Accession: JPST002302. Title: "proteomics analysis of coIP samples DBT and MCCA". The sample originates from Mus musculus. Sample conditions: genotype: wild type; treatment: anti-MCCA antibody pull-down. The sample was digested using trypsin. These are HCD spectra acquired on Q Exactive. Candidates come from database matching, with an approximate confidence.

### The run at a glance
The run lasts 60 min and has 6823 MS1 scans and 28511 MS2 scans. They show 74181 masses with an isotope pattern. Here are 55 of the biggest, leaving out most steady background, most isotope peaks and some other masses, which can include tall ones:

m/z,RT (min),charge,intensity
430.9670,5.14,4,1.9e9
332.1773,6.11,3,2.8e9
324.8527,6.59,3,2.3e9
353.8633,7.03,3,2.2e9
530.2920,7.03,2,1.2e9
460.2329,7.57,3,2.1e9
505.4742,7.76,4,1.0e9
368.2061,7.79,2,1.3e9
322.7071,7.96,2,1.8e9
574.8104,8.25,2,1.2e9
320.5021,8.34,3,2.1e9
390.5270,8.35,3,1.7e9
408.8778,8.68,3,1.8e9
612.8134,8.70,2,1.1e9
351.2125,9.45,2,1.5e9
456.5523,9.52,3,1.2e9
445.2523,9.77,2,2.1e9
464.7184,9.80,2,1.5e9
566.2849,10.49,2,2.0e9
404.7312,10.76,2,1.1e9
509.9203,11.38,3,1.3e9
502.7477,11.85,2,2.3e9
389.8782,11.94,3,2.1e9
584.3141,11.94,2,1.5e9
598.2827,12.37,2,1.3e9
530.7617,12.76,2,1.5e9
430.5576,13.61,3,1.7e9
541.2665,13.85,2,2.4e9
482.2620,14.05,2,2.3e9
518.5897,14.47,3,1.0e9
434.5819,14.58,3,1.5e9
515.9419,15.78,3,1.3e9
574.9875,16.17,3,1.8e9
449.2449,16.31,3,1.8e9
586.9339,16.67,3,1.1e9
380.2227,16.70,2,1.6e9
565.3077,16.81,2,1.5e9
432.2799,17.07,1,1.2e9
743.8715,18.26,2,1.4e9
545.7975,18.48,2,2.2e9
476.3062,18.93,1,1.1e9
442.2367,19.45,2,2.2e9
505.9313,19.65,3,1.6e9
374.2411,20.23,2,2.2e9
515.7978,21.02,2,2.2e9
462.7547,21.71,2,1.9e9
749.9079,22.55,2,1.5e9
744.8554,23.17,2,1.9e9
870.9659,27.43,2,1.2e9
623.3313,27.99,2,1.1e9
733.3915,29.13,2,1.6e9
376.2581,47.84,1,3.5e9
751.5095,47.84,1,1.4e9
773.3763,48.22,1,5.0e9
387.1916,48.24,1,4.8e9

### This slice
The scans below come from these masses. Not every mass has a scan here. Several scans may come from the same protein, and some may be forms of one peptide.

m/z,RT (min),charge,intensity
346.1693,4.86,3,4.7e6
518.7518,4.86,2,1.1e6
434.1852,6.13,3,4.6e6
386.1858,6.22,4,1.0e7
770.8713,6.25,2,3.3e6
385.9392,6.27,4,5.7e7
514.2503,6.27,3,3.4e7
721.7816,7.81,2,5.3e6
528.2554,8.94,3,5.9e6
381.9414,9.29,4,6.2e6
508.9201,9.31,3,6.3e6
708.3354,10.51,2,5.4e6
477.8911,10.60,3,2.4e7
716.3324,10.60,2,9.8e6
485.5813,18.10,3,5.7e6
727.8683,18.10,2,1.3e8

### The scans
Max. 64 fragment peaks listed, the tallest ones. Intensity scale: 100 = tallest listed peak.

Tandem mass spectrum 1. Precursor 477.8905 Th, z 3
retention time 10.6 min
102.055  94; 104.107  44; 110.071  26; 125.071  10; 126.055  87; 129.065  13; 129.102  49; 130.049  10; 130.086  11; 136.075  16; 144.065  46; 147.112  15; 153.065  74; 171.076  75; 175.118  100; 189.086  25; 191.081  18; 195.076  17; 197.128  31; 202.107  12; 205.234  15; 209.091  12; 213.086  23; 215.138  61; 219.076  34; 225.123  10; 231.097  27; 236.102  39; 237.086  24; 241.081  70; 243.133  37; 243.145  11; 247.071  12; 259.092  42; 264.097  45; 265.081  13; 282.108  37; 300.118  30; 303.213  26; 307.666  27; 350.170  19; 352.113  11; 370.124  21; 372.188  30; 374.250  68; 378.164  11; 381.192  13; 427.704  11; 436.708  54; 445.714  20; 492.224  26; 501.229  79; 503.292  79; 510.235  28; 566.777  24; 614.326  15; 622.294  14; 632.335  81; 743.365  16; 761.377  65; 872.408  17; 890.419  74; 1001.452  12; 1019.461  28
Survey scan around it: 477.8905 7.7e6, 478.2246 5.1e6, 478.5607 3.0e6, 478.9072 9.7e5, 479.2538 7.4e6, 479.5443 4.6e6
Likeliest peptide: [Acetyl]-EQLEEEEEAKR, probability 90%
Source protein: Myosin-9 (Myh9, Q8VDD5)
Matched peaks: 102.055 (imm(E)) | 144.065 (a1) | 175.118 (y1) | 215.138 (int(LE-28)) | 225.123 (int(LE-18)) | 231.097 (int(EE-28)) | 241.081 (int(EE-18)) | 243.133 (int(LE)) | 243.145 (y4-18^2) | 259.092 (int(EE)) | 282.108 (b2-18) | 300.118 (b2) | 303.213 (y2) | 307.666 (y5-18^2) | 372.188 (y6-18^2) | 374.250 (y3) | 381.192 (y6^2) | 436.708 (y7-18^2) | 445.714 (y7^2) | 501.229 (y8-18^2) | 503.292 (y4) | 510.235 (y8^2) | 566.777 (y9^2) | 614.326 (y5-18) | 622.294 (y10-17^2) | 632.335 (y5) | 743.365 (y6-18) | 761.377 (y6) | 872.408 (y7-18) | 890.419 (y7) | 1001.452 (y8-18) | 1019.461 (y8)

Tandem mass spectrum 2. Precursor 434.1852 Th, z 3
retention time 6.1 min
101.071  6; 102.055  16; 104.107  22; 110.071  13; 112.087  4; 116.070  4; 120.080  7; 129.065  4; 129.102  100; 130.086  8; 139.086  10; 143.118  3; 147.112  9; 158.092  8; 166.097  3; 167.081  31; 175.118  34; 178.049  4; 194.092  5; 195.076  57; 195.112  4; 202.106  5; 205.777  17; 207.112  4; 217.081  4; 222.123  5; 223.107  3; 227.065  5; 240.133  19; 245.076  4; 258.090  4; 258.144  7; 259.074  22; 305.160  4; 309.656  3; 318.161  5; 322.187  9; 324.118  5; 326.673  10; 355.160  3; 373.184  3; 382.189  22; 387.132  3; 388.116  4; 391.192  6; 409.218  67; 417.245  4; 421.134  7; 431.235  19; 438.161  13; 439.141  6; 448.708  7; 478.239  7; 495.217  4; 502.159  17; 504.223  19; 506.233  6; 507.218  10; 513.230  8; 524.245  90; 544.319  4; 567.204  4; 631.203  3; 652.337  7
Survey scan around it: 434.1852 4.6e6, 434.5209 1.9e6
Likeliest peptide: QM[Oxidation]EDEKN[Deamidated]SFR, probability 99%
Source protein: Myosin-9 (Myh9, Q8VDD5)
Matched peaks: 101.071 (a1) | 102.055 (imm(E)) | 112.087 (imm(R-17)) | 120.080 (imm(F)) | 158.092 (y1-17) | 175.118 (y1) | 217.081 (int(ED-28)) | 227.065 (int(ED-18)) | 240.133 (int(EK-18)) | 245.076 (int(ED)) | 258.090 (b2-18) | 258.144 (int(EK)) | 259.074 (b2-17) | 305.160 (y2-17) | 318.161 (y5-17^2) | 322.187 (y2) | 326.673 (y5^2) | 382.189 (y6-18^2) | 387.132 (b3-18) | 388.116 (b3-17) | 391.192 (y6^2) | 409.218 (y3) | 438.161 (b7-17^2) | 448.708 (y7^2) | 502.159 (b4-18) | 504.223 (y8-18^2) | 506.233 (y4-18) | 507.218 (y4-17) | 513.230 (y8^2) | 524.245 (y4) | 631.203 (b5-18) | 652.337 (y5)

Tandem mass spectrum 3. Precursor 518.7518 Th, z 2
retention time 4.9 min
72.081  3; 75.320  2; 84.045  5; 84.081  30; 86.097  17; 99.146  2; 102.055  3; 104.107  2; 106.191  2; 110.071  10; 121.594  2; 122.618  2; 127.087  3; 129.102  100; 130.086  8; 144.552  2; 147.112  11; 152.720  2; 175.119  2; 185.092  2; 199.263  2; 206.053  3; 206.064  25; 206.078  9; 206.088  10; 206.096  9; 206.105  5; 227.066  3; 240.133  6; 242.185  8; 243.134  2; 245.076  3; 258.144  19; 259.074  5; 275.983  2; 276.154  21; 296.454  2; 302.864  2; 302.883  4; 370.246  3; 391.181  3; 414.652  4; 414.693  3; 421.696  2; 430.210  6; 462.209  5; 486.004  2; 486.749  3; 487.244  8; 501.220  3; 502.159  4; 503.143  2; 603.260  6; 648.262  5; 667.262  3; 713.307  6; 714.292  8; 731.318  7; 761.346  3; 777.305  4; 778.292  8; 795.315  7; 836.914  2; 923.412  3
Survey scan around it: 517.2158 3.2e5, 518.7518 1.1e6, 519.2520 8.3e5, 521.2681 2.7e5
Likeliest peptide: LKQM[Oxidation]EDEK, probability 99%
Source protein: Myosin-9 (Myh9, Q8VDD5)
Matched peaks: 84.045 (imm(E-18)) | 84.081 (imm(K-17)) | 86.097 (imm(L/I)) | 102.055 (imm(E)) | 129.102 (y1-18) | 130.086 (y1-17) | 147.112 (y1) | 242.185 (b2) | 258.144 (y2-18) | 276.154 (y2) | 370.246 (b3) | 391.181 (y3) | 430.210 (y7-64^2) | 462.209 (y7^2) | 486.749 (precursor-64^2) | 603.260 (y5-64) | 667.262 (y5) | 731.318 (y6-64) | 761.346 (b6) | 777.305 (y6-18) | 778.292 (y6-17) | 795.315 (y6) | 923.412 (y7)

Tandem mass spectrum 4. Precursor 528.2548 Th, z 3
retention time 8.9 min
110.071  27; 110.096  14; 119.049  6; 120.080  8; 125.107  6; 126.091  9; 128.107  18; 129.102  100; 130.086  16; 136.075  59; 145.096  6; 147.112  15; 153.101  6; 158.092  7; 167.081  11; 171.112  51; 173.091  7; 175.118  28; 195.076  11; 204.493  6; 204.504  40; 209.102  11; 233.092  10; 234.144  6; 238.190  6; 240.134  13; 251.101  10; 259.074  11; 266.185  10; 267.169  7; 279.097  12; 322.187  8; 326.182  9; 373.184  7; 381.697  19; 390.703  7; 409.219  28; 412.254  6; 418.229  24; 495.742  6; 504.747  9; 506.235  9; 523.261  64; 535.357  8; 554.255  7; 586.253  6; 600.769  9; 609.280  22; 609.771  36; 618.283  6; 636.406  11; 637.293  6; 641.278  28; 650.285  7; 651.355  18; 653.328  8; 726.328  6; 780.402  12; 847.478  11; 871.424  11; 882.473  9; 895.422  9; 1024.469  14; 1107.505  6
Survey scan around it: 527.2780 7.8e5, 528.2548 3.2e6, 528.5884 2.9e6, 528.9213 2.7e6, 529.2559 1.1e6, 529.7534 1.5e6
Relative to scan 2, this peptide measures about 282.21 Da heavier. Shared peaks include that scan's y1, y2 and y3.
Likeliest peptide: [Acetyl]-LKQM[Oxidation]EDEKNSFR, probability 85%
Source protein: Myosin-9 (Myh9, Q8VDD5)
Matched peaks: 120.080 (imm(F)) | 128.107 (a1) | 158.092 (y1-17) | 175.118 (y1) | 266.185 (b2-18) | 267.169 (b2-17) | 322.187 (y2) | 326.182 (y5^2) | 381.697 (y6-18^2) | 390.703 (y6^2) | 409.219 (y3) | 412.254 (b3) | 506.235 (y4-17) | 523.261 (y4) | 554.255 (y9-64^2) | 586.253 (y9^2) | 618.283 (y10-64^2) | 641.278 (y10-18^2) | 650.285 (y10^2) | 651.355 (y5) | 780.402 (y6) | 895.422 (y7) | 1024.469 (y8) | 1107.505 (y9-64)

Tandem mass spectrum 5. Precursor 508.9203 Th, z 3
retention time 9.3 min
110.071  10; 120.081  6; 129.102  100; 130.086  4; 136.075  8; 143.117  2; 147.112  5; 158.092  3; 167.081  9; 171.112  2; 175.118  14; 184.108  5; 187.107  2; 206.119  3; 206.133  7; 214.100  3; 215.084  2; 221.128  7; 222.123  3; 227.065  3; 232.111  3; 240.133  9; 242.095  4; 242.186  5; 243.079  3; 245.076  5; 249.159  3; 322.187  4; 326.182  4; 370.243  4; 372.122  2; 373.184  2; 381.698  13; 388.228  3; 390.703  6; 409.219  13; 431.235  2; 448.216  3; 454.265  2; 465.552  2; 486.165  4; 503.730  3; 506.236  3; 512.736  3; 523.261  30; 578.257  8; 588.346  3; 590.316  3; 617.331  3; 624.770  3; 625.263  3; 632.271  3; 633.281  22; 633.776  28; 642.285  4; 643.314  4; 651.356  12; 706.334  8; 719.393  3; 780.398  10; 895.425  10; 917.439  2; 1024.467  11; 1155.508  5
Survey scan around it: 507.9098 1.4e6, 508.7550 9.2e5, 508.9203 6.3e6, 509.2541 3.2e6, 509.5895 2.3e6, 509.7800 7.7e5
Against scan 4, the neutral mass is about 58.00 Da lighter. Recurring here: scan 4's y3, y4, y5, y5^2, y6, y6^2, y7 and y8.
Likeliest peptide: LKQMEDEKNSFR, probability 99%
Source protein: Myosin-9 (Myh9, Q8VDD5)
Matched peaks: 120.081 (imm(F)) | 158.092 (y1-17) | 175.118 (y1) | 227.065 (int(ED-18)) | 242.186 (b2) | 245.076 (int(ED)) | 322.187 (y2) | 326.182 (y5^2) | 370.243 (b3) | 373.184 (b6^2) | 381.698 (y6-18^2) | 390.703 (y6^2) | 409.219 (y3) | 448.216 (y7^2) | 503.730 (y8-18^2) | 506.236 (y4-17) | 512.736 (y8^2) | 523.261 (y4) | 578.257 (y9^2) | 633.281 (y10-18^2) | 633.776 (y10-17^2) | 642.285 (y10^2) | 651.356 (y5) | 706.334 (y11^2) | 780.398 (y6) | 895.425 (y7) | 1024.467 (y8) | 1155.508 (y9)

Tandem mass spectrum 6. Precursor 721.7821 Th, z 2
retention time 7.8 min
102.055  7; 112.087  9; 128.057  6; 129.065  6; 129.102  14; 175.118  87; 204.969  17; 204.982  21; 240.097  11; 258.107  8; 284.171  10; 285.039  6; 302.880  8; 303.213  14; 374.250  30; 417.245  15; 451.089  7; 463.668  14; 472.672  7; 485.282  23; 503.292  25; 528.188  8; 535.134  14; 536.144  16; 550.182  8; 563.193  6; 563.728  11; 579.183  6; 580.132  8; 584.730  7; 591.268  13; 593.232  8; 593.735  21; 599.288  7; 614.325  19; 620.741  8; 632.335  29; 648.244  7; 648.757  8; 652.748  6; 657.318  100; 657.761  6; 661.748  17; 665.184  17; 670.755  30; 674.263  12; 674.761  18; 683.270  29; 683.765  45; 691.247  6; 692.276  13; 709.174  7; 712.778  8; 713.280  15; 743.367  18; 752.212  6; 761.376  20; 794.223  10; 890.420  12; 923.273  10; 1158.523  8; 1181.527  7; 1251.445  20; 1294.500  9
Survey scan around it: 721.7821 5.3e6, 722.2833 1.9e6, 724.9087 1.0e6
Compared with scan 1, the neutral mass is about 10.90 Da heavier. Recurring here: scan 1's y1, y2, y3, y4, y5, y6 and y7.
Likeliest peptide: EQLEEEEEAKR + an iron(III) ion in place of three protons (+52.911 Da) (site open), probability 90%
Source protein: Myosin-9 (Myh9, Q8VDD5)
Matched peaks: 102.055 (a1) | 112.087 (imm(R-17)) | 175.118 (y1) | 240.097 (b2-18) | 258.107 (b2) | 303.213 (y2) | 374.250 (y3) | 485.282 (y4-18) | 503.292 (y4) | 535.134 (b4-18) | 593.232 (y9^2) | 614.325 (y5-18) | 632.335 (y5) | 712.778 (precursor-18^2) | 743.367 (y6-18) | 761.376 (y6) | 890.420 (y7)

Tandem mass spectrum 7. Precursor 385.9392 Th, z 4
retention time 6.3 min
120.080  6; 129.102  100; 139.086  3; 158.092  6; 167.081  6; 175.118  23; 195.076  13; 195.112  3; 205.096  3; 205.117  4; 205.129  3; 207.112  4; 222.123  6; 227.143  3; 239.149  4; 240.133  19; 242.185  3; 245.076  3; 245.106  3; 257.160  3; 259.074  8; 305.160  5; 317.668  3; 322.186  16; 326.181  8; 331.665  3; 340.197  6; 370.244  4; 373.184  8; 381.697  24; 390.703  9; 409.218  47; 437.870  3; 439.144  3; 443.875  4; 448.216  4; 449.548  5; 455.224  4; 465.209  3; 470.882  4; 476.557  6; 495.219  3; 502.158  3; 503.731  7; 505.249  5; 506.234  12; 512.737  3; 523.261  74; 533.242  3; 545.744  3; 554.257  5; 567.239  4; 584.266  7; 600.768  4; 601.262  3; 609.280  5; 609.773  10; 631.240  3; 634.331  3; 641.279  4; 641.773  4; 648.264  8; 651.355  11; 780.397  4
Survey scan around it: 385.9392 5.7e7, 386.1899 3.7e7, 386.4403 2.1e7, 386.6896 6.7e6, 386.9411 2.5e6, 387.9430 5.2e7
Against scan 5, this peptide measures about 15.99 Da heavier. Recurring here: scan 5's y3, y4, y5, y5^2, y6, y6^2, y7^2 and y8^2.
Likeliest peptide: LKQM[Oxidation]EDEKNSFR, probability 99%
Source protein: Myosin-9 (Myh9, Q8VDD5)
Matched peaks: 120.080 (imm(F)) | 158.092 (y1-17) | 175.118 (y1) | 242.185 (b2) | 245.076 (int(ED)) | 257.160 (int(KQ)) | 305.160 (y2-17) | 317.668 (y5-17^2) | 322.186 (y2) | 326.181 (y5^2) | 370.244 (b3) | 381.697 (y6-18^2) | 390.703 (y6^2) | 409.218 (y3) | 448.216 (y7^2) | 476.557 (y11^3) | 503.731 (y8-18^2) | 505.249 (y4-18) | 506.234 (y4-17) | 512.737 (y8^2) | 523.261 (y4) | 634.331 (y5-17) | 641.279 (y10-18^2) | 641.773 (y10-17^2) | 651.355 (y5) | 780.397 (y6)

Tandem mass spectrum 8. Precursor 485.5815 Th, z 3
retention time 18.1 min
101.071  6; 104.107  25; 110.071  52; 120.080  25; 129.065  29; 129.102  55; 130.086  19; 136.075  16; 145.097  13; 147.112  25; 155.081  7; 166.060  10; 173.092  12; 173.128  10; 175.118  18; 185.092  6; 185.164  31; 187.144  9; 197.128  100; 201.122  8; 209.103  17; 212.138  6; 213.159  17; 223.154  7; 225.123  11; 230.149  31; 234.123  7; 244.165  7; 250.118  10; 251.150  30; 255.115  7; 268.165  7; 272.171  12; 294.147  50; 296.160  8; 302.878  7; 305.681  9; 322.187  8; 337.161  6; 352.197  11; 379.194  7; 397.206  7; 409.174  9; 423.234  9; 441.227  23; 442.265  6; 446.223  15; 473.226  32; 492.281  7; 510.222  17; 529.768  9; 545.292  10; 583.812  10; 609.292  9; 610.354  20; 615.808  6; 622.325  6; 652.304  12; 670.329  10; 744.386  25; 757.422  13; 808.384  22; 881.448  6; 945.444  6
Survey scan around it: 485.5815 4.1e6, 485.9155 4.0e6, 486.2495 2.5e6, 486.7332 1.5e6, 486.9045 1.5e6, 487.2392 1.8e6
Likeliest peptide: [Gln->pyro-Glu]-QIATLHAQVTDM[Oxidation]K, probability 99%
Source protein: Myosin-9 (Myh9, Q8VDD5)
Matched peaks: 101.071 (imm(Q)) | 110.071 (imm(H)) | 129.102 (y1-18) | 130.086 (y1-17) | 147.112 (y1) | 197.128 (a2) | 225.123 (b2) | 230.149 (y2-64) | 268.165 (a3) | 294.147 (y2) | 296.160 (b3) | 322.187 (int(LHA)) | 337.161 (int(HAQ)) | 352.197 (int(TLH)) | 379.194 (b4-18) | 397.206 (b4) | 409.174 (y3) | 423.234 (int(ATLH)) | 441.227 (y8-64^2) | 446.223 (y4-64) | 473.226 (y8^2) | 492.281 (b5-18) | 510.222 (y4) | 529.768 (y9^2) | 545.292 (y5-64) | 583.812 (y11-64^2) | 609.292 (y5) | 615.808 (y11^2) | 744.386 (y7-64) | 808.384 (y7) | 881.448 (y8-64) | 945.444 (y8)

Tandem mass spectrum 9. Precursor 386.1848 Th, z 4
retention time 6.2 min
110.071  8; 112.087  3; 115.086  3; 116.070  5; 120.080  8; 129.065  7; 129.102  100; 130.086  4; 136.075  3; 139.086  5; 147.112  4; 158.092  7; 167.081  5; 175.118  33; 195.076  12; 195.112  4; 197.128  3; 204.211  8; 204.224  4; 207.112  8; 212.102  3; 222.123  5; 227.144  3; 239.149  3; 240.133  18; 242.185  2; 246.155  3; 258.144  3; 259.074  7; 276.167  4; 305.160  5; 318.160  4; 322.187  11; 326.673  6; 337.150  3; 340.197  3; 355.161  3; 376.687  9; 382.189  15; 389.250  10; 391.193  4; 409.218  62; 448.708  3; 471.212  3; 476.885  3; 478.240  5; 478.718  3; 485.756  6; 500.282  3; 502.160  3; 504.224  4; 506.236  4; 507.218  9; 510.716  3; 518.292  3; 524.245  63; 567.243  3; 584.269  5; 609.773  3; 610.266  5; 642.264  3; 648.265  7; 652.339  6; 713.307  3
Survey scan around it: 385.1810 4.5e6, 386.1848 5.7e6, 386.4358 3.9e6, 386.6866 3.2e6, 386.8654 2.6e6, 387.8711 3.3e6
Against scan 7, this peptide measures about 0.98 Da heavier. The peaks in common include scan 7's b2, y1, y2 and y3. Moved by the same mass, divided by the ion's charge: that scan's y4 to 524.245, y5 to 652.339, y5^2 to 326.673, y6^2 to 391.193, y7^2 to 448.708.
Likeliest peptide: LKQM[Oxidation]EDEKN[Deamidated]SFR, probability 99%
Source protein: Myosin-9 (Myh9, Q8VDD5)
Matched peaks: 112.087 (imm(R-17)) | 120.080 (imm(F)) | 158.092 (y1-17) | 175.118 (y1) | 240.133 (int(EK-18)) | 242.185 (b2) | 258.144 (int(EK)) | 305.160 (y2-17) | 318.160 (y5-17^2) | 322.187 (y2) | 326.673 (y5^2) | 382.189 (y6-18^2) | 391.193 (y6^2) | 409.218 (y3) | 448.708 (y7^2) | 476.885 (y11^3) | 504.224 (y8-18^2) | 506.236 (y4-18) | 507.218 (y4-17) | 524.245 (y4) | 642.264 (y10-17^2) | 652.339 (y5)

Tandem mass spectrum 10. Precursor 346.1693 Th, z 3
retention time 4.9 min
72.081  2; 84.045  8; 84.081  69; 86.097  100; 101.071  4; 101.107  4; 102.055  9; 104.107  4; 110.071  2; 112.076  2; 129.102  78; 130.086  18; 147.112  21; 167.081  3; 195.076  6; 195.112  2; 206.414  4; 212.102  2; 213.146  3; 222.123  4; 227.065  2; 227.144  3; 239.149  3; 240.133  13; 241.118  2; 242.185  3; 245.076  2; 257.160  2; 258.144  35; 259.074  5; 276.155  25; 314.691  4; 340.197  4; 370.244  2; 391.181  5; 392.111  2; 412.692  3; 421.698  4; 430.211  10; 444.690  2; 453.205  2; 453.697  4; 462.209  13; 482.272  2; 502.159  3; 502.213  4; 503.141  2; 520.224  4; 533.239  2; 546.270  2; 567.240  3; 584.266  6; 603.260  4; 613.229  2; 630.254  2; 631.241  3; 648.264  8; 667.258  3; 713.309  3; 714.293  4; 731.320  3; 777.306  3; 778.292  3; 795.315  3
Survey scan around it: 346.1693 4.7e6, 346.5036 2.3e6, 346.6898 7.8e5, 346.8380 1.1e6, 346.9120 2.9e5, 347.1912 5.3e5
The same neutral mass as scan 3, in a different charge state and at about the same time. Recurring here: scan 3's b2, b3, y1, y2, y3, y5, y6 and y7^2.
Likeliest peptide: LKQM[Oxidation]EDEK, probability 99%
Source protein: Myosin-9 (Myh9, Q8VDD5)
Matched peaks: 84.045 (imm(E-18)) | 84.081 (imm(K-17)) | 86.097 (imm(L/I)) | 101.071 (imm(Q)) | 101.107 (imm(K)) | 102.055 (imm(E)) | 129.102 (y1-18) | 130.086 (y1-17) | 147.112 (y1) | 227.065 (int(ED-18)) | 242.185 (b2) | 245.076 (int(ED)) | 257.160 (int(KQ)) | 258.144 (y2-18) | 276.155 (y2) | 370.244 (b3) | 391.181 (y3) | 392.111 (int(M[Oxidation]ED)) | 430.211 (y7-64^2) | 453.205 (y7-18^2) | 453.697 (y7-17^2) | 462.209 (y7^2) | 502.213 (y4-18) | 520.224 (y4) | 533.239 (int(KQM[Oxidation]E)) | 603.260 (y5-64) | 667.258 (y5) | 731.320 (y6-64) | 777.306 (y6-18) | 778.292 (y6-17) | 795.315 (y6)

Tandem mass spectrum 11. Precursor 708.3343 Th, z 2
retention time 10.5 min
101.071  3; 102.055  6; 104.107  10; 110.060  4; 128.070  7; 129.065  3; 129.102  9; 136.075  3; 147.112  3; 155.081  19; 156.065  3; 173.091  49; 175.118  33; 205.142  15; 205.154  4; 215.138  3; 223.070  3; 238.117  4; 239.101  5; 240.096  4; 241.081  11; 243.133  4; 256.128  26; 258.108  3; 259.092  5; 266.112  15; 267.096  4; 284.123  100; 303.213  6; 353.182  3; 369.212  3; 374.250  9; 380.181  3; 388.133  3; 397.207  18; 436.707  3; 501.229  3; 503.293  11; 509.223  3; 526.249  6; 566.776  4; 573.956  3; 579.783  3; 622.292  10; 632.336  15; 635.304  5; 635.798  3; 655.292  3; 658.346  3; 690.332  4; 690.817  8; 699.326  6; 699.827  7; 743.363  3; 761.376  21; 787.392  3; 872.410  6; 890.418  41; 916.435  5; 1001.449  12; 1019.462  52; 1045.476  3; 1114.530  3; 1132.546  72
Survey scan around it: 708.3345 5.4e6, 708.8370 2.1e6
Compared with scan 1, the neutral mass is about 16.00 Da lighter. Recurring here: that scan's y2, y3, y4, y5, y6, y7, y8 and y9^2. Moved by the same mass: that scan's b2 to 284.123.
Likeliest peptide: [Delta:H(2)C(2)]-EQLEEEEEAKR, probability 85%
Source protein: Myosin-9 (Myh9, Q8VDD5)
Matched peaks: 101.071 (imm(Q)) | 102.055 (imm(E)) | 128.070 (a1) | 156.065 (b1) | 175.118 (y1) | 215.138 (int(LE-28)) | 241.081 (int(EE-18)) | 243.133 (int(LE)) | 256.128 (a2) | 259.092 (int(EE)) | 266.112 (b2-18) | 267.096 (b2-17) | 284.123 (b2) | 303.213 (y2) | 369.212 (a3) | 374.250 (y3) | 380.181 (b3-17) | 388.133 (int(EEE)) | 397.207 (b3) | 436.707 (y7-18^2) | 501.229 (y8-18^2) | 503.293 (y4) | 509.223 (b4-17) | 526.249 (b4) | 566.776 (y9^2) | 622.292 (y10-17^2) | 632.336 (y5) | 655.292 (b5) | 699.326 (precursor-18^2) | 699.827 (precursor-17^2) | 743.363 (y6-18) | 761.376 (y6) | 872.410 (y7-18) | 890.418 (y7) | 1001.449 (y8-18) | 1019.462 (y8) | 1114.530 (y9-18) | 1132.546 (y9)

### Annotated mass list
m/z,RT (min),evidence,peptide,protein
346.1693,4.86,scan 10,LKQM[Oxidation]EDEK,Myh9
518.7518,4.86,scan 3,LKQM[Oxidation]EDEK,Myh9
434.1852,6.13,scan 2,QM[Oxidation]EDEKN[Deamidated]SFR,Myh9
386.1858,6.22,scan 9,LKQM[Oxidation]EDEKN[Deamidated]SFR,Myh9
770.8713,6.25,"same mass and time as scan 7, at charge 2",LKQM[Oxidation]EDEKNSFR,Myh9
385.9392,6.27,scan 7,LKQM[Oxidation]EDEKNSFR,Myh9
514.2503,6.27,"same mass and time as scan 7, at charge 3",LKQM[Oxidation]EDEKNSFR,Myh9
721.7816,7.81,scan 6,EQLEEEEEAKR with an iron(III) ion in place of three protons (+52.911 Da); the site is not settled,Myh9
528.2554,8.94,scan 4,[Acetyl]-LKQM[Oxidation]EDEKNSFR,Myh9
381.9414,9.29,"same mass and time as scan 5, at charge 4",LKQMEDEKNSFR,Myh9
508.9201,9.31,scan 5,LKQMEDEKNSFR,Myh9
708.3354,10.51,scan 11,[Delta:H(2)C(2)]-EQLEEEEEAKR,Myh9
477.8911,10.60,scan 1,[Acetyl]-EQLEEEEEAKR,Myh9
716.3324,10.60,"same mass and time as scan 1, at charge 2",[Acetyl]-EQLEEEEEAKR,Myh9
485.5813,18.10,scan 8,[Gln->pyro-Glu]-QIATLHAQVTDM[Oxidation]K,Myh9
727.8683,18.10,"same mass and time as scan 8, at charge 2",[Gln->pyro-Glu]-QIATLHAQVTDM[Oxidation]K,Myh9

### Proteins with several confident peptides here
- Scans 1, 2, 3, 4, 5, 6, 7, 8, 9, 10 and 11: 5 peptides of Myosin-9 (Myh9, Q8VDD5). These scans cover residues 1331-1353 and 1358-1370 of its 1960 residues.